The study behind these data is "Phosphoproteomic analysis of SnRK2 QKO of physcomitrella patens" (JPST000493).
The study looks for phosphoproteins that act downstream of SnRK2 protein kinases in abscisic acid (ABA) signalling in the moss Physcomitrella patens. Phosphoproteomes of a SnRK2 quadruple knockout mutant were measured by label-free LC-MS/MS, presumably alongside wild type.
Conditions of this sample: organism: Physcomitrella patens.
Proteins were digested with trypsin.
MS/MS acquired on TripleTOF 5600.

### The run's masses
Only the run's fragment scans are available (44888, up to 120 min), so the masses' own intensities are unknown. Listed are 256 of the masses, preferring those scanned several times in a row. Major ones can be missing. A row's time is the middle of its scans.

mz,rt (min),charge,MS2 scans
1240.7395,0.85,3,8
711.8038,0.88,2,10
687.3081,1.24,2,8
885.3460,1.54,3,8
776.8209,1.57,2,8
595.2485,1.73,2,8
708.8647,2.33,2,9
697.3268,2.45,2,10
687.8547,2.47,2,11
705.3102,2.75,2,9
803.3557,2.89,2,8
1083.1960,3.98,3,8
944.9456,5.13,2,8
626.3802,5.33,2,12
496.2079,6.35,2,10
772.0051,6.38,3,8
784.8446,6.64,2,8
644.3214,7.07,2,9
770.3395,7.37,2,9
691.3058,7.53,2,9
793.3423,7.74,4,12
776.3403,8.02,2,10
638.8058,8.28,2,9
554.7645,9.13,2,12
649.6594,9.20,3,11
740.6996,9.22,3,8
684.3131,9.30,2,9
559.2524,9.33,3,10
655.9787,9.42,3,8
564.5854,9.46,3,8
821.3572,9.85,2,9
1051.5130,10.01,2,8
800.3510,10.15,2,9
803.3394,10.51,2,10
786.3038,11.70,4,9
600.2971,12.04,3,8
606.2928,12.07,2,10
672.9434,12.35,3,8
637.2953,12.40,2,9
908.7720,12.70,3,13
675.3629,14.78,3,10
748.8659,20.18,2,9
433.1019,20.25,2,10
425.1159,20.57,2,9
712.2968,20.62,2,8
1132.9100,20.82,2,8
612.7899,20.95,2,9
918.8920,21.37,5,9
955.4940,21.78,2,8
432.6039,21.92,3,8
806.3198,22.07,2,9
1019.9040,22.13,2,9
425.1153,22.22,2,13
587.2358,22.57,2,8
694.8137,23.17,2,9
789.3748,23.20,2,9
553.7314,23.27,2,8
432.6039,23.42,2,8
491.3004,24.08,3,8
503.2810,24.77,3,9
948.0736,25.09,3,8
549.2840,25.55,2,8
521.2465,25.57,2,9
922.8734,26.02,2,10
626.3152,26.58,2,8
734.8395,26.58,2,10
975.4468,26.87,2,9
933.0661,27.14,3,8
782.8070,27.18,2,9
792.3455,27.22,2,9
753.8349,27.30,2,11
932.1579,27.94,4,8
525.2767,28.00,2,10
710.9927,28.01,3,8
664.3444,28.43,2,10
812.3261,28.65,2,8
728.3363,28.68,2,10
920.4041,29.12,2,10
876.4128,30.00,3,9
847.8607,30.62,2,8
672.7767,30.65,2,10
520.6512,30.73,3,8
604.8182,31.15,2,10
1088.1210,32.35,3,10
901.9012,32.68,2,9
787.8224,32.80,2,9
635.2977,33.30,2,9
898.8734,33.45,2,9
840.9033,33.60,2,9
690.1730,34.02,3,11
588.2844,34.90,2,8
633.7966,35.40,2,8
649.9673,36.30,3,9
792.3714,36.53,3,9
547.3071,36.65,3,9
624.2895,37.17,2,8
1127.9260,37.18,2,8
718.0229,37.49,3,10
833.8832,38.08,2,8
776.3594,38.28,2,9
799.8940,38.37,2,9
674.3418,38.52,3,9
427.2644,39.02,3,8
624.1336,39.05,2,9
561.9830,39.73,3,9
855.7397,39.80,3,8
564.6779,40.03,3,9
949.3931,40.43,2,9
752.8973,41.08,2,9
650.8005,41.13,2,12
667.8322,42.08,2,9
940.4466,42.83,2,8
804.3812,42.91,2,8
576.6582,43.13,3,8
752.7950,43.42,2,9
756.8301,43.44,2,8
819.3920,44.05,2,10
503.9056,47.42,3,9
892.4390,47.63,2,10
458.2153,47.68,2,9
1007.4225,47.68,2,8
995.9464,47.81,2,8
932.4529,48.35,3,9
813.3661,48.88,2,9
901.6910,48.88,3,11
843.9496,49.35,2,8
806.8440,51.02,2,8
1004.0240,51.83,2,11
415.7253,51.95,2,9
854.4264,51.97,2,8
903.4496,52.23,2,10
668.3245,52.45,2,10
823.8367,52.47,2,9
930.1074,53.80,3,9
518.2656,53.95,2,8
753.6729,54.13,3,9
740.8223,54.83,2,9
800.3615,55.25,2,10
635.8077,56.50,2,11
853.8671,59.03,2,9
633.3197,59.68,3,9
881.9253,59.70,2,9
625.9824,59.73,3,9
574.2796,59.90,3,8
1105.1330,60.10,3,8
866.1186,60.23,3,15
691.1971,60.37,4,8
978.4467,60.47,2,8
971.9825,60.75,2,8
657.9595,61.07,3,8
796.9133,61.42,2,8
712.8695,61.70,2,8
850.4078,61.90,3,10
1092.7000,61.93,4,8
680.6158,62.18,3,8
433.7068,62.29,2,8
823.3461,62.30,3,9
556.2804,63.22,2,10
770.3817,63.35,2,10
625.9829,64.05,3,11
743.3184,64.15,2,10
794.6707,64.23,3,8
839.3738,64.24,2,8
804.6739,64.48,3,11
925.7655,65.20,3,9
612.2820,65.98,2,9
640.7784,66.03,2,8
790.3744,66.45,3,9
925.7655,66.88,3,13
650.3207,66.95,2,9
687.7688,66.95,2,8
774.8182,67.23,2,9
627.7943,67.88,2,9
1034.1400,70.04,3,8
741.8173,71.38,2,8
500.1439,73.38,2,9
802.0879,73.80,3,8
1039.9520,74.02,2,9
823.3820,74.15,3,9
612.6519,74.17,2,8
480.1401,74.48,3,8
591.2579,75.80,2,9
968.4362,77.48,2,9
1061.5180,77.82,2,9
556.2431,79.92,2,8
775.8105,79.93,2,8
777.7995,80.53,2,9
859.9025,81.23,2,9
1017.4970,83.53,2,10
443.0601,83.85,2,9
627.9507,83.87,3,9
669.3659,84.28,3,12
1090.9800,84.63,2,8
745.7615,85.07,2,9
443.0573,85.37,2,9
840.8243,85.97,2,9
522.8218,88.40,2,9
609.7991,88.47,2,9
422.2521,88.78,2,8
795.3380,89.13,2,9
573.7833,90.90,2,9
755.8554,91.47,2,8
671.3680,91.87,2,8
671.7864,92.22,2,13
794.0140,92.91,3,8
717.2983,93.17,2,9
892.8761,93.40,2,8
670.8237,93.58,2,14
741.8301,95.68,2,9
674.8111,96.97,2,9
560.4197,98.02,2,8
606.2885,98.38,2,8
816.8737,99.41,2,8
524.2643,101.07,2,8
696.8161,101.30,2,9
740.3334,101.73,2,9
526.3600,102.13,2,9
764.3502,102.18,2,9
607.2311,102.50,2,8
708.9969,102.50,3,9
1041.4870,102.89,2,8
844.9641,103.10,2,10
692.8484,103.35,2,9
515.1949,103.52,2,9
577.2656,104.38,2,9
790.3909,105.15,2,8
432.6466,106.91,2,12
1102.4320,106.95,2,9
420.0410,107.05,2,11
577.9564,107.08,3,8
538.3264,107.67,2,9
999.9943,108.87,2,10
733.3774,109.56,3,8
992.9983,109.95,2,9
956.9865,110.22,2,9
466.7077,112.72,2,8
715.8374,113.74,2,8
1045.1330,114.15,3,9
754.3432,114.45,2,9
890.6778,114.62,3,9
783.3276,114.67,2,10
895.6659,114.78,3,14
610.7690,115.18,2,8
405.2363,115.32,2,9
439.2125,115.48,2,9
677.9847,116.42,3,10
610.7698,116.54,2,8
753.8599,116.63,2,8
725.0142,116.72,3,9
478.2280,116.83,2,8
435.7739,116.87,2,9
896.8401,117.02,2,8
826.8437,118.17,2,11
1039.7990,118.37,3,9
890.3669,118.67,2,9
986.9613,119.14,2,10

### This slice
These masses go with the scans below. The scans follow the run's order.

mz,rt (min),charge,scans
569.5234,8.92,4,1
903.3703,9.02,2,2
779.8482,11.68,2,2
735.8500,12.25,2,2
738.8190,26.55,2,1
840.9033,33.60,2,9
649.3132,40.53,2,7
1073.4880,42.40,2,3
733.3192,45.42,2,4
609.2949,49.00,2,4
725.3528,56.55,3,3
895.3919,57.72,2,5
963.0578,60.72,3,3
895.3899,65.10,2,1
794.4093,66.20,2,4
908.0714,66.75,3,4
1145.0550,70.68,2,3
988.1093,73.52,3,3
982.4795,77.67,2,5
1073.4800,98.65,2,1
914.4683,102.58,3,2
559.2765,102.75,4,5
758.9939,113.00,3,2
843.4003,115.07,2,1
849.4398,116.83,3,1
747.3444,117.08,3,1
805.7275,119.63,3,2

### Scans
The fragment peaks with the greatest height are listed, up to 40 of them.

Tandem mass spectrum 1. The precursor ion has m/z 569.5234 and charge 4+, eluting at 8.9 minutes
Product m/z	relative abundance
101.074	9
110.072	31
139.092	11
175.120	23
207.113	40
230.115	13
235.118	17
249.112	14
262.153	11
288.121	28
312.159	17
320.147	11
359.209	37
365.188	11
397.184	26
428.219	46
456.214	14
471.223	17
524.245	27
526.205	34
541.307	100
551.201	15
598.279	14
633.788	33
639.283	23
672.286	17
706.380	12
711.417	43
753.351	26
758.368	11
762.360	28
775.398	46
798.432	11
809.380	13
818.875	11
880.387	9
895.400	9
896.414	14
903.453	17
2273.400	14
Marked peaks: immonium H = 110.07; y1 = 175.12; y2 = 262.15; b3 = 288.12; y5^2 = 320.15; y3 = 359.21; y4-98 = 428.22; b5 = 524.25; y4 = 526.21; y5-98 = 541.31; b11^2 = 598.28; b12^2 = 633.79; y5 = 639.28; internal PHHNGE = 672.29; y7-98 = 711.42; b15-18^2 = 753.35; b7 = 758.37; b15^2 = 762.36; y8-98 = 798.43; y7 = 809.38; y15-18^2 = 818.88; b8 = 895.40; y8 = 896.41
Interpretation: TGEVHPHHNGEALSGILS(ph)PSR [0.99]

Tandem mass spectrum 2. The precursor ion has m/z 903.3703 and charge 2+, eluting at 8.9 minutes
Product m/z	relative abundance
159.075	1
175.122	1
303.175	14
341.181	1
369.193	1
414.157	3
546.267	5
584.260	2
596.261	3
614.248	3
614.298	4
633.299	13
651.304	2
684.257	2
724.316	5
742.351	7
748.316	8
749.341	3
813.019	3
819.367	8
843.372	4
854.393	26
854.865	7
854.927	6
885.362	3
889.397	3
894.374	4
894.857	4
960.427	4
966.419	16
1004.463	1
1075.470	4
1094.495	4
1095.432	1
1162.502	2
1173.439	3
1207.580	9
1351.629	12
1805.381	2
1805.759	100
Marked peaks: b2 = 159.08; y2 = 303.18; b5-98 = 414.16; y5 = 546.27; y6 = 633.30; b8-98 = 742.35; y7 = 748.32; y8 = 819.37; precursor-98^2 = 854.39; b9-98 = 889.40; precursor-18^2 = 894.37; precursor-17^2 = 894.86; b10-98 = 960.43; y9 = 966.42; b11-98 = 1075.47; y10 = 1094.50; b12-98 = 1162.50; b11 = 1173.44; y11 = 1207.58; y13 = 1351.63
Interpretation: SAS(ph)EGSLQFADSGADQR [0.60] or S(ph)ASEGSLQFADSGADQR [0.35]

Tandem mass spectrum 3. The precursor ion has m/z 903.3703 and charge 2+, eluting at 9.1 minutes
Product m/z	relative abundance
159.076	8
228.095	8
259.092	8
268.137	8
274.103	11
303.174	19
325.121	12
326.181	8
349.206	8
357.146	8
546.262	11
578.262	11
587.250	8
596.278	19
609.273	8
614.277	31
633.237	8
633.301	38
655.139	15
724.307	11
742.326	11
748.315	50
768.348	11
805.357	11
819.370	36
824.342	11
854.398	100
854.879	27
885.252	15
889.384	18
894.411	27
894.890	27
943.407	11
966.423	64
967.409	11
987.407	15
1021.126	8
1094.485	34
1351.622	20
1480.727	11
Marked peaks: b2 = 159.08; b3-98 = 228.10; internal EGS = 274.10; y2 = 303.17; b4-98 = 357.15; y5 = 546.26; b7-98 = 614.28; y6 = 633.30; b8-98 = 742.33; y7 = 748.32; y8 = 819.37; y15^2 = 824.34; precursor-98^2 = 854.40; y9 = 966.42; y10 = 1094.49; y13 = 1351.62
Interpretation: SAS(ph)EGSLQFADSGADQR [0.85] or S(ph)ASEGSLQFADSGADQR [0.10]

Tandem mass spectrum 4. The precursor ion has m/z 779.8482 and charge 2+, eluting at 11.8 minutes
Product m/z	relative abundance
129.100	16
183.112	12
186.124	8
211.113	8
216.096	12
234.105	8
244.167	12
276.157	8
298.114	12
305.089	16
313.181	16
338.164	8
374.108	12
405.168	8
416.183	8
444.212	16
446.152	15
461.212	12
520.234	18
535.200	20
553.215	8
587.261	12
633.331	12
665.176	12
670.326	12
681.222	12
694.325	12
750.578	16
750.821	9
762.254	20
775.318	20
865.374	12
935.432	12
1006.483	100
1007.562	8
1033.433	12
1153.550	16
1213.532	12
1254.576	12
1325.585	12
Marked peaks: y2-18 = 216.10; y2 = 234.11; b3 = 305.09; b5-18 = 535.20; b5 = 553.22; b8 = 865.37; y9 = 1006.48; y10 = 1153.55; y11 = 1254.58; b12 = 1325.59
Interpretation: SGC(cam)TFPSKPSFESQ [0.90]

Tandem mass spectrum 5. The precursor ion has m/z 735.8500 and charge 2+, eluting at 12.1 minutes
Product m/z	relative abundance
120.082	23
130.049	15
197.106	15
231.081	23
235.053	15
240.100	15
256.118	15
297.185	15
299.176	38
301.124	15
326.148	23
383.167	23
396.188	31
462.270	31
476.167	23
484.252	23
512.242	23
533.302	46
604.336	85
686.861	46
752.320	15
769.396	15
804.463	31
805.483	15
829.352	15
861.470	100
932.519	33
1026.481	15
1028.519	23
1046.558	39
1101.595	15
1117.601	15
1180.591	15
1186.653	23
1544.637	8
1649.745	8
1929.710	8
Marked peaks: y4 = 462.27; b6-98 = 512.24; y5 = 533.30; y6 = 604.34; precursor-98^2 = 686.86; b9-98 = 769.40; y8 = 804.46; y9 = 861.47; y10 = 932.52; y11 = 1046.56; y12 = 1117.60
Interpretation: S(ph)VSANAGSIAASTVR [0.90] or SVS(ph)ANAGSIAASTVR [0.10]

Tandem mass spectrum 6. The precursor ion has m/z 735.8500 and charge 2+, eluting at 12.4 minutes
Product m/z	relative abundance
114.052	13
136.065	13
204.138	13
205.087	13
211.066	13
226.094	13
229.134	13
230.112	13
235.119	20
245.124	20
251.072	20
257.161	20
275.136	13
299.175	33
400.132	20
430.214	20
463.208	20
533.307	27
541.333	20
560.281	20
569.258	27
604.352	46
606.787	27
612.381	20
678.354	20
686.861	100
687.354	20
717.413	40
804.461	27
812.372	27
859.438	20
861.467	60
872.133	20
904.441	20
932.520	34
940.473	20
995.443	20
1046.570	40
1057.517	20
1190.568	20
Same precursor as scan 5 and at about the same time. Shared peaks include scan 5's y5, y6, y8, y9, y10 and y11.
Marked peaks: internal AAS = 230.11; y2-17 = 257.16; y5 = 533.31; b7-98 = 569.26; y6 = 604.35; precursor-98^2 = 686.86; y7 = 717.41; y8 = 804.46; y9 = 861.47; y10 = 932.52; y11 = 1046.57
Interpretation: S(ph)VSANAGSIAASTVR [0.80] or SVS(ph)ANAGSIAASTVR [0.20]

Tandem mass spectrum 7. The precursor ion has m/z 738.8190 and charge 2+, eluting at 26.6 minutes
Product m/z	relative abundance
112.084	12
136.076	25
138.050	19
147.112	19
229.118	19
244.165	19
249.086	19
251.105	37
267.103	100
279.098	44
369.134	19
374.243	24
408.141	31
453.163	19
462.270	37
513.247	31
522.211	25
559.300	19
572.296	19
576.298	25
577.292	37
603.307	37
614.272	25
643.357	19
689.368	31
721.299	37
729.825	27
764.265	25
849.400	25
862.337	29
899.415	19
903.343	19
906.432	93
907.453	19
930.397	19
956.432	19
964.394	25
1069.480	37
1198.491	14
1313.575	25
Marked peaks: immonium Y = 136.08; y1 = 147.11; a2 = 251.11; b2 = 279.10; y3 = 374.24; b3 = 408.14; y5 = 576.30; precursor-18^2 = 729.83; y7 = 849.40; y8 = 906.43; y9 = 1069.48; b10-18 = 1198.49; y11 = 1313.58
Interpretation: YDEYGC(cam)LSDLNK [0.99]

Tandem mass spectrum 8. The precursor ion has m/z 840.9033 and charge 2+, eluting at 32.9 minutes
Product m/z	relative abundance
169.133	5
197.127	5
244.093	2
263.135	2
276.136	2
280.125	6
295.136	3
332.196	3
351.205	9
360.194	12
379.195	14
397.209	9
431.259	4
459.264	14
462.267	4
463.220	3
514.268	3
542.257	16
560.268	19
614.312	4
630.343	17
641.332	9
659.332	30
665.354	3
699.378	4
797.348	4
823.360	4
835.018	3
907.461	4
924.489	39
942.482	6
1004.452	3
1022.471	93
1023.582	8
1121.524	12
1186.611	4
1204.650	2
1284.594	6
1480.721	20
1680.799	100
Marked peaks: internal PV-28 = 169.13; internal PV = 197.13; internal VY = 263.14; b3-18 = 280.13; b4-18 = 379.20; b4 = 397.21; b5-18 = 542.26; b5 = 560.27; y6 = 630.34; b6-18 = 641.33; b6 = 659.33; y7-98 = 699.38; y7 = 797.35; y9-98 = 924.49; y9-18 = 1004.45; y9 = 1022.47; y10 = 1121.52; y11-98 = 1186.61; y11 = 1284.59; y13 = 1480.72; precursor = 1680.80
Interpretation: EAPVYVPQS(ph)PSLTGR [0.90]

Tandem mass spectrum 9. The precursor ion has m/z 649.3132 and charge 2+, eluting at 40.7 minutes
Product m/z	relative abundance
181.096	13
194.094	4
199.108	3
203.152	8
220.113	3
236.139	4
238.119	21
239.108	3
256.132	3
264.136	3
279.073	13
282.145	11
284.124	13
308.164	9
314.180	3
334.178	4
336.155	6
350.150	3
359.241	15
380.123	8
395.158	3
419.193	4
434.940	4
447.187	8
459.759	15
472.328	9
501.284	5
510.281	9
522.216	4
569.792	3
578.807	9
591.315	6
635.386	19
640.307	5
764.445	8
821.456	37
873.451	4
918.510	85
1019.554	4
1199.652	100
Marked peaks: -
Interpretation: no reliable match

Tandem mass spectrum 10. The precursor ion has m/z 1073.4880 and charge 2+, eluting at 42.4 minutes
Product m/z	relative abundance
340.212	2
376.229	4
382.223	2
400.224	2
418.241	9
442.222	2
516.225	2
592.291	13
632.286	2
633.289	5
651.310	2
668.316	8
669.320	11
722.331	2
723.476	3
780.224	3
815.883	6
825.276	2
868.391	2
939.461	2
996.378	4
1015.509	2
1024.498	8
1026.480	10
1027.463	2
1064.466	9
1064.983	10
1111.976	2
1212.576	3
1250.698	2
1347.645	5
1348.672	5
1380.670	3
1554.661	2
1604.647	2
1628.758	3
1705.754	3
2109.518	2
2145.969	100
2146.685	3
Marked peaks: y6 = 592.29; y8 = 868.39; precursor-98^2 = 1024.50; y10 = 1026.48; precursor-18^2 = 1064.47; precursor-17^2 = 1064.98; y12 = 1212.58; y14 = 1380.67; b16 = 1554.66; y17 = 1705.75; precursor = 2145.97
Interpretation: QAAGLTGS(ph)PASVSAFEPSSSSK [0.75] or QAAGLT(ph)GSPASVSAFEPSSSSK [0.15]

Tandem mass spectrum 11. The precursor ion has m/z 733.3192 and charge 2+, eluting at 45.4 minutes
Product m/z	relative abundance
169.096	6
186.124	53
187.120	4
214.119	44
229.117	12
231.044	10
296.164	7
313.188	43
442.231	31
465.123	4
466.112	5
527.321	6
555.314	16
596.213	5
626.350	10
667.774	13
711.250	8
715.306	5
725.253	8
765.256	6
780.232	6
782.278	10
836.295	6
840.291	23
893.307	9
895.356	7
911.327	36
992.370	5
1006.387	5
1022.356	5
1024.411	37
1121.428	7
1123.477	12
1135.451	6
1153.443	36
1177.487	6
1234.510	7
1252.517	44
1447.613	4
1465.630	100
Marked peaks: a2 = 186.12; b2 = 214.12; internal VE = 229.12; b3-17 = 296.16; b3 = 313.19; b4 = 442.23; a5 = 527.32; b5 = 555.31; b6 = 626.35; y4 = 725.25; y5 = 840.29; y6-18 = 893.31; y6 = 911.33; y7-18 = 1006.39; y7 = 1024.41; y8-18 = 1135.45; y8 = 1153.44; y9-18 = 1234.51; y9 = 1252.52; precursor = 1465.63
Interpretation: NVVEIADC(gsh)GQL [0.80]

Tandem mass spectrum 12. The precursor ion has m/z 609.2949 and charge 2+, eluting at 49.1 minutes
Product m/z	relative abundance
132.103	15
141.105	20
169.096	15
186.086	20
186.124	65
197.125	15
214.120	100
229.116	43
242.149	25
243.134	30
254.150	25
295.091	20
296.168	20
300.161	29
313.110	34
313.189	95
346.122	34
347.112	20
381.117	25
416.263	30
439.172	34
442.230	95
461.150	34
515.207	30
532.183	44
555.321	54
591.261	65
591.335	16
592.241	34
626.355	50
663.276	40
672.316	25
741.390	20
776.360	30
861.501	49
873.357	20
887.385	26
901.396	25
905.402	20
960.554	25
Marked peaks: y1 = 132.10; a2 = 186.12; b2 = 214.12; y2-18 = 242.15; y2-17 = 243.13; y3-17 = 300.16; b3 = 313.19; internal C(cam)GQ = 346.12; b4 = 442.23; internal DC(cam)GQ = 461.15; b5 = 555.32; y5 = 592.24; b6 = 626.36; y6 = 663.28; b7 = 741.39; y7 = 776.36; y8-18 = 887.39; b8 = 901.40; y8 = 905.40
Interpretation: NVVEIADC(cam)GQL [0.99]

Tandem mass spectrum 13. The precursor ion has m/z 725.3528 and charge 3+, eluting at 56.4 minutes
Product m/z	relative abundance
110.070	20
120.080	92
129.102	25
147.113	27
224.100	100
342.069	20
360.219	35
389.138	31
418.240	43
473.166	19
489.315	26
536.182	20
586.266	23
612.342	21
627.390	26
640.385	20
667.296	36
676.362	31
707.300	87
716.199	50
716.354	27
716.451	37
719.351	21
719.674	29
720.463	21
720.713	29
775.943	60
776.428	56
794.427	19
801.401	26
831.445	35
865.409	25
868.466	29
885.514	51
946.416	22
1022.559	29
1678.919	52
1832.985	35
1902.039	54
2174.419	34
Marked peaks: immonium H = 110.07; y1-18 = 129.10; y1 = 147.11; b3 = 342.07; y3 = 360.22; precursor-18^3 = 719.35; precursor-17^3 = 719.67; y14^2 = 775.94; y15-17^2 = 831.45; y16^2 = 868.47; y8 = 885.51; y9 = 1022.56; y15 = 1678.92; y17 = 1832.99; y18-98 = 1902.04
Interpretation: SSS(ph)PGQTVLTNHPSLLDNVK [0.35] or S(ph)SSPGQTVLTNHPSLLDNVK [0.35] or SS(ph)SPGQTVLTNHPSLLDNVK [0.15]

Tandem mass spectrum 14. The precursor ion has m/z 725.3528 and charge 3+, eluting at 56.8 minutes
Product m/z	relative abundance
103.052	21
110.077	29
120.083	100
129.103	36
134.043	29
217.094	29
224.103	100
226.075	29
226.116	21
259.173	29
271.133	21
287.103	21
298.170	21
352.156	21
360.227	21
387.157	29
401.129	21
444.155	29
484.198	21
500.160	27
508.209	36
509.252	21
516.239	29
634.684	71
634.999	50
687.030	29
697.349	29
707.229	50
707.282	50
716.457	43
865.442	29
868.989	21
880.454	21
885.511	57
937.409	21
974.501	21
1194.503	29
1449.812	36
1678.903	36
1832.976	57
Marked peaks: y1-18 = 129.10; y3 = 360.23; y8 = 885.51; b9 = 937.41; y13 = 1449.81; y15 = 1678.90; y17 = 1832.98
Interpretation: SSS(ph)PGQTVLTNHPSLLDNVK [0.55] or S(ph)SSPGQTVLTNHPSLLDNVK [0.20] or SS(ph)SPGQTVLTNHPSLLDNVK [0.15]

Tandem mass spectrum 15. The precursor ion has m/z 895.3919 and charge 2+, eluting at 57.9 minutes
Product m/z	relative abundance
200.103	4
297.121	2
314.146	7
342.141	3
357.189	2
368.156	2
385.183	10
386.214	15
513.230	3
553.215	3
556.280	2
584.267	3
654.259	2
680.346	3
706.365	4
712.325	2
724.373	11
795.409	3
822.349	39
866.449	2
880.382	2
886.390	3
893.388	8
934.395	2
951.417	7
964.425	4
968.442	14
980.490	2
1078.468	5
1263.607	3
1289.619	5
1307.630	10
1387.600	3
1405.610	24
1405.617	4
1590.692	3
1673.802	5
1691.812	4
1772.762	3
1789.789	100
Marked peaks: b2 = 200.10; b3-17 = 297.12; b3 = 314.15; a4 = 357.19; b4-17 = 368.16; b4 = 385.18; y4 = 386.21; internal PTENA = 513.23; y5 = 553.22; y6-98 = 556.28; internal PTENAA = 584.27; y6 = 654.26; b7 = 712.33; y8-98 = 724.37; y9-98 = 795.41; y8 = 822.35; y10-98 = 866.45; b9-17 = 880.38; precursor-18^2 = 886.39; y9 = 893.39; b10-17 = 951.42; y10 = 964.43; b10 = 968.44; y11-98 = 980.49; y11 = 1078.47; y14-98 = 1307.63; y14-18 = 1387.60; y14 = 1405.61; y16 = 1590.69; precursor = 1789.79
Interpretation: AQNAPTENAAPATS(ph)PGGR [0.90]

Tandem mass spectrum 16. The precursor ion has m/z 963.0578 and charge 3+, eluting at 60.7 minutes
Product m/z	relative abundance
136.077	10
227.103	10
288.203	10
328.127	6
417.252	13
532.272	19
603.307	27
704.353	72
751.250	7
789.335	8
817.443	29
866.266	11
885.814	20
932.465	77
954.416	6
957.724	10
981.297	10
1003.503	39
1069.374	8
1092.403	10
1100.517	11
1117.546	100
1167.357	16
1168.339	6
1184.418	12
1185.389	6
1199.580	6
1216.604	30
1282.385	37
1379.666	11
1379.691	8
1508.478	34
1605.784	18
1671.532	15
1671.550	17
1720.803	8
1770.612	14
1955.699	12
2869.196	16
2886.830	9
Marked peaks: immonium Y = 136.08; internal PE = 227.10; y2 = 288.20; b5-98 = 328.13; y3 = 417.25; y4 = 532.27; y5 = 603.31; y6 = 704.35; b8 = 751.25; y7 = 817.44; b9 = 866.27; y8 = 932.47; b10 = 981.30; y9 = 1003.50; b12-98 = 1069.37; y10-17 = 1100.52; y10 = 1117.55; b12 = 1167.36; b13-98 = 1184.42; y11-17 = 1199.58; y11 = 1216.60; b13 = 1282.39; y12 = 1379.69; b15 = 1508.48; y14 = 1605.78; b16 = 1671.55; y15 = 1720.80; b17 = 1770.61; b19 = 1955.70
Interpretation: GGSGS(ph)PNNDDGEDPEYVNADITADELR [0.80] or GGS(ph)GSPNNDDGEDPEYVNADITADELR [0.20]

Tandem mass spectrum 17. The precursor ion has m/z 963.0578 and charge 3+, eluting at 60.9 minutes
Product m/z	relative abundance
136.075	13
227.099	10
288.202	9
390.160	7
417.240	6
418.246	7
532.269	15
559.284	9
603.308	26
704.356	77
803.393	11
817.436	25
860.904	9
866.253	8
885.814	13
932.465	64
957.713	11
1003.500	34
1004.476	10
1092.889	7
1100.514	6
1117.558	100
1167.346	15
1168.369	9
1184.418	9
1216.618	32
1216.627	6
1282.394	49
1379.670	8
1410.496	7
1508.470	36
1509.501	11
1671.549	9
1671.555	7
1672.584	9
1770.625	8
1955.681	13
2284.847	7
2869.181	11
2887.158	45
Marked peaks: immonium Y = 136.08; y2 = 288.20; y3 = 417.24; y4 = 532.27; y10^2 = 559.28; y5 = 603.31; y6 = 704.36; y14^2 = 803.39; y7 = 817.44; y15^2 = 860.90; b9 = 866.25; y8 = 932.47; y9 = 1003.50; y10-17 = 1100.51; y10 = 1117.56; b12 = 1167.35; b13-98 = 1184.42; y11 = 1216.62; b13 = 1282.39; y12 = 1379.67; b15-98 = 1410.50; b15 = 1508.47; b16 = 1671.55; b17 = 1770.63; b19 = 1955.68; b22 = 2284.85; precursor = 2887.16
Interpretation: GGSGS(ph)PNNDDGEDPEYVNADITADELR [0.80] or GGS(ph)GSPNNDDGEDPEYVNADITADELR [0.20]

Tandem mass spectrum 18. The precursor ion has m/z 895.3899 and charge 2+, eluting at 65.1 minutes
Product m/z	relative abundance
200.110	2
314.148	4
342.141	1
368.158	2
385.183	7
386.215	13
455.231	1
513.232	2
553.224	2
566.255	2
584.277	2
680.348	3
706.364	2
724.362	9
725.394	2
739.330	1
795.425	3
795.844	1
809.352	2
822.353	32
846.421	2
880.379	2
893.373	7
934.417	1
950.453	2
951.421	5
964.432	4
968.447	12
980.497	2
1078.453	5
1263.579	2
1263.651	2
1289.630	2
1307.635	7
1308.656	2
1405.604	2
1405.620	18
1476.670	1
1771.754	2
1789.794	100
The same precursor as scan 15, but 7 min later. Shared peaks include that scan's b4, b10, y4, y8, y9, y10, y11 and y14.
Marked peaks: b3 = 314.15; b4-17 = 368.16; b4 = 385.18; y4 = 386.22; y5-98 = 455.23; internal PTENA = 513.23; b6-17 = 566.26; y8-98 = 724.36; y9-98 = 795.43; y16^2 = 795.84; b8-17 = 809.35; y8 = 822.35; precursor-98^2 = 846.42; b9-17 = 880.38; y9 = 893.37; b10-17 = 951.42; y10 = 964.43; b10 = 968.45; y11-98 = 980.50; y11 = 1078.45; y14-98 = 1307.64; y14 = 1405.60; y15 = 1476.67; precursor = 1789.79
Interpretation: AQNAPTENAAPATS(ph)PGGR [0.90]

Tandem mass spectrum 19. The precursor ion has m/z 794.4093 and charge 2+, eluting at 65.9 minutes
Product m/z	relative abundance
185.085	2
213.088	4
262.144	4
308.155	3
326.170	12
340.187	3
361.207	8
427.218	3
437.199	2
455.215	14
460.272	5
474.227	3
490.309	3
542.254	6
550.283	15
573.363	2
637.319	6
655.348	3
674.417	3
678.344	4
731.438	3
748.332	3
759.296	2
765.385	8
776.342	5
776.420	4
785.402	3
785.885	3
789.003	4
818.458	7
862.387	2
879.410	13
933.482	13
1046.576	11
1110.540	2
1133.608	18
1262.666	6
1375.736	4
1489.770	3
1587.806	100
Marked peaks: b2 = 213.09; y2 = 262.14; b3-18 = 308.16; b3 = 326.17; internal PLE = 340.19; y3 = 361.21; a4 = 427.22; b4-18 = 437.20; b4 = 455.22; y4 = 460.27; b5 = 542.25; y5 = 573.36; b6-18 = 637.32; y6 = 674.42; y7 = 731.44; precursor-18^2 = 785.40; precursor-17^2 = 785.89; y8 = 818.46; y9 = 933.48; y10 = 1046.58; b11-18 = 1110.54; y11 = 1133.61; y12 = 1262.67; y13 = 1375.74; precursor = 1587.81
Interpretation: DPLESIDSGTLVVDK [0.99]

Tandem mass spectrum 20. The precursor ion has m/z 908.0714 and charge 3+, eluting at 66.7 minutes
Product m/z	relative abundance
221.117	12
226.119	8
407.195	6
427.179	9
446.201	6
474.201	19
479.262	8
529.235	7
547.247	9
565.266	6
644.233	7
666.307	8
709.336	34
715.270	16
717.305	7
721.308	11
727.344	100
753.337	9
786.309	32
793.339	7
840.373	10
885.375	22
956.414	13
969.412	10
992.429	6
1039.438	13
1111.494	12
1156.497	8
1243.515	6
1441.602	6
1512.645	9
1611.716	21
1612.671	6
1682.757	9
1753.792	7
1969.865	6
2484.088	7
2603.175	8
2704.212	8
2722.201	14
Marked peaks: y2 = 221.12; internal PQ = 226.12; y3 = 407.20; internal PAEE = 427.18; internal TGTW = 446.20; b4 = 474.20; internal PQPGV = 479.26; y5-18 = 547.25; y5 = 565.27; internal PAEEC(cam)G = 644.23; y6 = 666.31; b7-18 = 709.34; b7 = 727.34; y7 = 753.34; y8 = 840.37; y9 = 969.41; y11 = 1111.49; b14 = 1441.60; b15 = 1512.65; b16 = 1611.72; b17 = 1682.76; b18 = 1753.79; b20 = 1969.87; b25-18 = 2484.09; b26 = 2603.18; precursor = 2722.20
Interpretation: M(ox)TPQPGVPAEEC(cam)GAAVAAESSTGTWTT [0.95]

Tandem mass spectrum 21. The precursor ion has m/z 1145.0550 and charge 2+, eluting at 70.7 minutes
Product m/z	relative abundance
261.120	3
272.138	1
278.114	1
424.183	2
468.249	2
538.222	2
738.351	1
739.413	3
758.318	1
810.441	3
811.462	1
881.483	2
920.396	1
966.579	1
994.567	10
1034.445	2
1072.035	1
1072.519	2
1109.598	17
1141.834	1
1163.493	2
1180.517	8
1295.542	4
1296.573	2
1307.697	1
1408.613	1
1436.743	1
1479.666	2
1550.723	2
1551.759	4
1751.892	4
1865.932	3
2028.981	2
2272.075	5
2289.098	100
Marked peaks: y2 = 261.12; b2 = 272.14; internal NY = 278.11; y3 = 424.18; b4 = 468.25; y4 = 538.22; y6 = 738.35; b7 = 739.41; b8 = 810.44; b9 = 881.48; a10 = 966.58; b10 = 994.57; b20^2 = 1072.04; b11 = 1109.60; y10-17 = 1163.49; y10 = 1180.52; y11 = 1295.54; b13 = 1307.70; y12 = 1408.61; b14 = 1436.74; y13 = 1479.67; y14 = 1550.72; b15 = 1551.76; b17 = 1751.89; b18 = 1865.93; b19 = 2028.98; precursor = 2289.10
Interpretation: DRPVGTIAALDPTEDSLNYNQ [0.99]

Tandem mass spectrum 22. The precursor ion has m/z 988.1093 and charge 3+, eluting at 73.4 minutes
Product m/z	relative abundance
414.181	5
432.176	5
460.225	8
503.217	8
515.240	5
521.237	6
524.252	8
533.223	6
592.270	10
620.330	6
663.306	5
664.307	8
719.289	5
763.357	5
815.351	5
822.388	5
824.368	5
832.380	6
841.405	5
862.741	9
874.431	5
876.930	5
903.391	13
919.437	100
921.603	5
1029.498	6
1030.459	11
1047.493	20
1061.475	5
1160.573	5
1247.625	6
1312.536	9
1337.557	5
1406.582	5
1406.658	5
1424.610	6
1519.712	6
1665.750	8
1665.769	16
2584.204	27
Marked peaks: b4 = 432.18; b5 = 533.22; b7 = 719.29; b8-17 = 815.35; b8 = 832.38; b9 = 903.39; b11 = 1061.48; b14 = 1424.61; b15-18 = 1519.71; b16 = 1665.77
Interpretation: SNTETGEIAGTFESIQPSDTDLGS(ph)KAPK at M+2 [0.25] or SNTETGEIAGTFESIQPS(ph)DTDLGSKAPK at M+2 [0.15] or SNTETGEIAGTFESIQPSDT(ph)DLGSKAPK at M+2 [0.10] or SNTETGEIAGTFESIQ(deam)PS(ph)DTDLGSKAPK at M+1 [0.05]

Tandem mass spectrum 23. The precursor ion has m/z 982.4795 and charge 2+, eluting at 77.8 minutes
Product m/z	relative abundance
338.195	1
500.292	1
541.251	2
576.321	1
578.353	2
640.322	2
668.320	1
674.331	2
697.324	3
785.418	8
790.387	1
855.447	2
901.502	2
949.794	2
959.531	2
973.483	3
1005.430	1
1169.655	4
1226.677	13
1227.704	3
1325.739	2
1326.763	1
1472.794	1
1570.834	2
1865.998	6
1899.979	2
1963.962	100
Marked peaks: y4 = 500.29; b6-98 = 541.25; y11-18^2 = 576.32; b7-98 = 640.32; b8-98 = 697.32; y15^2 = 785.42; y8-17 = 855.45; y9 = 959.53; precursor-18^2 = 973.48; b10 = 1005.43; y11 = 1169.66; y12 = 1226.68; y13 = 1325.74; y14 = 1472.79; precursor = 1963.96
Interpretation: GVGT(ph)PM(ox)VGPLSVVSSEPVR [0.90]

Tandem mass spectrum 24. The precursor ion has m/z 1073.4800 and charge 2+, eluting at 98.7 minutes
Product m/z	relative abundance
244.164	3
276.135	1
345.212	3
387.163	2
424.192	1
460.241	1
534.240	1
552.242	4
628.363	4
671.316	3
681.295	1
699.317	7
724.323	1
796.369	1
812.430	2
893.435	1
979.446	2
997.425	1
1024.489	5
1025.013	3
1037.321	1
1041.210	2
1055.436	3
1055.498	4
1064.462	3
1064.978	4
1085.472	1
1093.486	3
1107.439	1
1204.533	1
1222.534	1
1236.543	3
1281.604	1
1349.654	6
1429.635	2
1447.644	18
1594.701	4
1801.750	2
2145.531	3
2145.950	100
Marked peaks: y2 = 244.16; b3 = 276.14; y3 = 345.21; b5-18 = 534.24; b5 = 552.24; y6 = 628.36; a6 = 671.32; b6-18 = 681.30; b6 = 699.32; y14^2 = 724.32; b7 = 796.37; y9 = 979.45; precursor-98^2 = 1024.49; precursor-18^2 = 1064.46; precursor-17^2 = 1064.98; y11 = 1093.49; y12-18 = 1204.53; y12 = 1222.53; b12-18 = 1236.54; y14-98 = 1349.65; y14-18 = 1429.64; y14 = 1447.64; y15 = 1594.70; b17 = 1801.75; precursor = 2145.95
Interpretation: AGFFEFPQEGGSPS(ph)PSVTPK [0.55] or AGFFEFPQEGGS(ph)PSPSVTPK [0.40]

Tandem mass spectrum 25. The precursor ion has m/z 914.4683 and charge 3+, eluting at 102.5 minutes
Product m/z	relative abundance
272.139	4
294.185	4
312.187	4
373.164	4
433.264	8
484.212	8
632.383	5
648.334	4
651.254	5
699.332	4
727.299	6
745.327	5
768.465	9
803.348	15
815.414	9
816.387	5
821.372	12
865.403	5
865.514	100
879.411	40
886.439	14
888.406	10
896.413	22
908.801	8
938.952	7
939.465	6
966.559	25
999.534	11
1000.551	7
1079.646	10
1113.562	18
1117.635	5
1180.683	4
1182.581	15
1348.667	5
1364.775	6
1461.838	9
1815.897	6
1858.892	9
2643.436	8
Marked peaks: b2 = 272.14; y8^2 = 433.26; b4 = 484.21; y7 = 768.47; b7 = 815.41; y8 = 865.51; b16-18^2 = 879.41; b8 = 886.44; b16^2 = 888.41; precursor-17^3 = 908.80; b17^2 = 938.95; y9 = 966.56; b9 = 999.53; y10 = 1079.65; b10 = 1113.56; y11 = 1180.68; b11-98 = 1182.58; y13 = 1364.78; y14 = 1461.84; b17-18 = 1858.89
Interpretation: DRPDFIAAINS(ph)PPSTLTPPPVQISK [0.99]

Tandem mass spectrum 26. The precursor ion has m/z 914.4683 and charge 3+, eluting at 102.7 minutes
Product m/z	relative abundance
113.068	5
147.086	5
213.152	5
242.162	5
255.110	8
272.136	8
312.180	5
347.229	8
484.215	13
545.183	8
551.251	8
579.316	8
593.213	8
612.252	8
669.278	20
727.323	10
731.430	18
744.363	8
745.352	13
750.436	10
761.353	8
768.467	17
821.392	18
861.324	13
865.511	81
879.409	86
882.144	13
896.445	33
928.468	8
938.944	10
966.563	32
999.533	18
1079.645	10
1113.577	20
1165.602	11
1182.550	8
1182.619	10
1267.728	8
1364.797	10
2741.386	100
The same precursor as scan 25 and at about the same time. Recurring here: that scan's b9, b10, b17^2, y7, y8, y9, y10 and y13.
Marked peaks: b2-17 = 255.11; b2 = 272.14; y3 = 347.23; b4 = 484.22; y14^2 = 731.43; b6 = 744.36; y7-18 = 750.44; y7 = 768.47; y8 = 865.51; b16-18^2 = 879.41; y17^2 = 928.47; b17^2 = 938.94; y9 = 966.56; b9 = 999.53; y10 = 1079.65; b10 = 1113.58; y12 = 1267.73; y13 = 1364.80; precursor = 2741.39
Interpretation: DRPDFIAAINS(ph)PPSTLTPPPVQISK [0.99]

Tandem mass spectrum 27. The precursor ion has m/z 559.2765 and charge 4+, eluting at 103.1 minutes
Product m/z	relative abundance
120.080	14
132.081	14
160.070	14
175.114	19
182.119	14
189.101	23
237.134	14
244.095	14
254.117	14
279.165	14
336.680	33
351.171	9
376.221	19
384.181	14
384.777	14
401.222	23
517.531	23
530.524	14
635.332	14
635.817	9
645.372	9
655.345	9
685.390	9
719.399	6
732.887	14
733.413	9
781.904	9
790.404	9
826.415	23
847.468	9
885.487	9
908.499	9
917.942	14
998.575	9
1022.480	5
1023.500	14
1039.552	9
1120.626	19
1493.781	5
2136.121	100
Marked peaks: immonium F = 120.08; y4^2 = 279.17; y5^2 = 336.68; y3-17 = 384.18; y3 = 401.22; y18^4 = 517.53; b14-98^2 = 732.89; b15-98^2 = 790.40; b9 = 1022.48
Interpretation: S(ph)FGQRPVIGGRPTEDRPER [0.35] or SFGQRPVIGGRPT(ph)EDRPER [0.25]

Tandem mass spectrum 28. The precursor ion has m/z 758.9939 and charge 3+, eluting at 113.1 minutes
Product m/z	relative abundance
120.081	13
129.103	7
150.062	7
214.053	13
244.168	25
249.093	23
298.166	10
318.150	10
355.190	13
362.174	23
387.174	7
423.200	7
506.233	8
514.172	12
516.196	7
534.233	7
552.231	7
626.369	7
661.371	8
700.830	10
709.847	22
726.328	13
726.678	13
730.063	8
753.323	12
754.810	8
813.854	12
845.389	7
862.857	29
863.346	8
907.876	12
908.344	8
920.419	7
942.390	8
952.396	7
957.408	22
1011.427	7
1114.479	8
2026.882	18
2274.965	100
Marked peaks: y1-18 = 129.10; y2 = 244.17; b2 = 249.09; b3 = 362.17; y13-98^2 = 700.83; precursor-98^3 = 726.33; precursor-17^3 = 753.32; b16-98^2 = 845.39; y16^2 = 907.88; y17^2 = 957.41; y10-98 = 1114.48; y18 = 2026.88
Interpretation: TM(ox)LVSNDASKS(ph)DEEAIDEPK [0.65] or TM(ox)LVSNDAS(ph)KSDEEAIDEPK [0.15] or TM(ox)LVS(ph)NDASKSDEEAIDEPK [0.05]

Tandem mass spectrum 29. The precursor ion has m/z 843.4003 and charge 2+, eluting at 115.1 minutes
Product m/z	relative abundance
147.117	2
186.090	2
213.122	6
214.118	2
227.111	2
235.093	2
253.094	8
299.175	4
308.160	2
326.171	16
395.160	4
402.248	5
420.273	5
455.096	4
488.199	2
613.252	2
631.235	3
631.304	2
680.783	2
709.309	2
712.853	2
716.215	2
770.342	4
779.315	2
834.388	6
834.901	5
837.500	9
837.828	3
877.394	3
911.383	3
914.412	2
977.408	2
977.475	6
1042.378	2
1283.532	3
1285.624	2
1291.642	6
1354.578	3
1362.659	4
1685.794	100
Marked peaks: b2 = 253.09; b4 = 395.16; b15^2 = 770.34; precursor-18^2 = 834.39; precursor-17^2 = 834.90; b9 = 911.38; y9 = 977.48; y12 = 1291.64; y13 = 1362.66; precursor = 1685.79
Interpretation: DHAASQVSDQMLANAK [0.90]

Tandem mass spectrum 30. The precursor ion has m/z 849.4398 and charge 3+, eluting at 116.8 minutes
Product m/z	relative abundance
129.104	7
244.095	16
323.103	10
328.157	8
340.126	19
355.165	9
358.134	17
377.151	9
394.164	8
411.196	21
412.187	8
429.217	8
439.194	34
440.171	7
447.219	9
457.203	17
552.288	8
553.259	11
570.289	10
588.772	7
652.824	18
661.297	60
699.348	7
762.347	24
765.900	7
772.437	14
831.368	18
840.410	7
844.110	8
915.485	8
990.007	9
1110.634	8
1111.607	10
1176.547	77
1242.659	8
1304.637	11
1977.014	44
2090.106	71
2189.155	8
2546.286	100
Marked peaks: y1-18 = 129.10; b2 = 244.10; b3-18 = 340.13; b3 = 358.13; internal MVTP = 429.22; b4-18 = 439.19; b4-17 = 440.17; b4 = 457.20; b5-18 = 552.29; b5-17 = 553.26; b5 = 570.29; y11^2 = 588.77; y12^2 = 652.82; y6 = 661.30; b6-18 = 699.35; y7 = 762.35; y14^2 = 765.90; y17^2 = 915.49; y11 = 1176.55; b11 = 1242.66; y12 = 1304.64; y18 = 1977.01; y19 = 2090.11; y20 = 2189.16; precursor = 2546.29
Interpretation: ENNVLFEGILLKPSMVTPGAEC(cam)K [0.90]

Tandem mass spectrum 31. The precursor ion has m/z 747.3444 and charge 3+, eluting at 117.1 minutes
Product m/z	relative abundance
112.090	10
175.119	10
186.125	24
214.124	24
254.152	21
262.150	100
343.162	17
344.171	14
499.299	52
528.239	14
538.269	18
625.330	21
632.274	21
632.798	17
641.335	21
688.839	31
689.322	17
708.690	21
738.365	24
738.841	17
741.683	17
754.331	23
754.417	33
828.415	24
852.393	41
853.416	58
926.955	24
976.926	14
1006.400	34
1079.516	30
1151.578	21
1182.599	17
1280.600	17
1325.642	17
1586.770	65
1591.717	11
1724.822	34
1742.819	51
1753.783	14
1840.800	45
Marked peaks: y1 = 175.12; b3-18 = 254.15; y2 = 262.15; y12^2 = 632.27; b14^2 = 738.37; y10 = 1006.40; y15 = 1586.77; y17-98 = 1742.82; y16 = 1753.78; y17 = 1840.80
Interpretation: ASLQSS(ph)PILTRPSGSGEDDSR [0.65] or AS(ph)LQSSPILTRPSGSGEDDSR [0.15] or ASLQS(ph)SPILTRPSGSGEDDSR [0.10]

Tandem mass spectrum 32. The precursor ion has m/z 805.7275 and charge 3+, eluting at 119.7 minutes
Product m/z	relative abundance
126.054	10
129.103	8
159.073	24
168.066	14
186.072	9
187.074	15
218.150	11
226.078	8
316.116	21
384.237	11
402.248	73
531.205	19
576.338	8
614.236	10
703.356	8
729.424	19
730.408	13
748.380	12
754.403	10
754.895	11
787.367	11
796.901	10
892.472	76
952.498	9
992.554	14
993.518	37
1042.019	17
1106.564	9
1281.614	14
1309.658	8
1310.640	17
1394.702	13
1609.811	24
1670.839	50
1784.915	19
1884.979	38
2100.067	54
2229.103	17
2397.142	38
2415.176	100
Marked peaks: y1-18 = 129.10; b2 = 187.07; y2 = 218.15; b3 = 316.12; b5 = 531.21; y6 = 576.34; b6-18 = 614.24; b12^2 = 703.36; y8 = 748.38; y14^2 = 754.40; y16^2 = 892.47; y18^2 = 993.52; y19-17^2 = 1042.02; y20-17^2 = 1106.56; y12 = 1281.61; y13 = 1394.70; y15 = 1670.84; y17 = 1884.98; y19 = 2100.07; y20 = 2229.10; precursor = 2415.18
Interpretation: DAENTTLYILDRFDGDSATVAK [0.99]

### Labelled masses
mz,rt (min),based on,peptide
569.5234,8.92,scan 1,TGEVHPHHNGEALSGILS(ph)PSR
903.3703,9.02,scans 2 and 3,SAS(ph)EGSLQFADSGADQR (site uncertain)
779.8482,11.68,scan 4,SGC(cam)TFPSKPSFESQ
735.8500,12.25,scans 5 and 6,S(ph)VSANAGSIAASTVR (site uncertain)
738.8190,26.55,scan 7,YDEYGC(cam)LSDLNK
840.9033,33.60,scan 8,EAPVYVPQS(ph)PSLTGR
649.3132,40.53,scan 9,unlabelled
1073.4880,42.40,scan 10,QAAGLTGS(ph)PASVSAFEPSSSSK (site uncertain)
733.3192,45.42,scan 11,NVVEIADC(gsh)GQL (uncertain)
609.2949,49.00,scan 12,NVVEIADC(cam)GQL
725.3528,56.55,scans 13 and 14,SSS(ph)PGQTVLTNHPSLLDNVK (site uncertain)
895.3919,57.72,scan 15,AQNAPTENAAPATS(ph)PGGR
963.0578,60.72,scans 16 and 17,GGSGS(ph)PNNDDGEDPEYVNADITADELR (site uncertain)
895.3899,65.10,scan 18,AQNAPTENAAPATS(ph)PGGR
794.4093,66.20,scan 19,DPLESIDSGTLVVDK
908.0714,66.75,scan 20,M(ox)TPQPGVPAEEC(cam)GAAVAAESSTGTWTT
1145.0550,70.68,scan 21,DRPVGTIAALDPTEDSLNYNQ
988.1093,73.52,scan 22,SNTETGEIAGTFESIQPSDTDLGS(ph)KAPK at M+2 (only a guess)
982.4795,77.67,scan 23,GVGT(ph)PM(ox)VGPLSVVSSEPVR
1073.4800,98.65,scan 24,AGFFEFPQEGGSPS(ph)PSVTPK (site uncertain)
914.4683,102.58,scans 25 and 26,DRPDFIAAINS(ph)PPSTLTPPPVQISK
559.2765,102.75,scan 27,S(ph)FGQRPVIGGRPTEDRPER (only a guess)
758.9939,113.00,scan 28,TM(ox)LVSNDASKS(ph)DEEAIDEPK (site uncertain)
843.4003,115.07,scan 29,DHAASQVSDQMLANAK
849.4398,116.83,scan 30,ENNVLFEGILLKPSMVTPGAEC(cam)K
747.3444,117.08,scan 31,ASLQSS(ph)PILTRPSGSGEDDSR (site uncertain)
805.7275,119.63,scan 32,DAENTTLYILDRFDGDSATVAK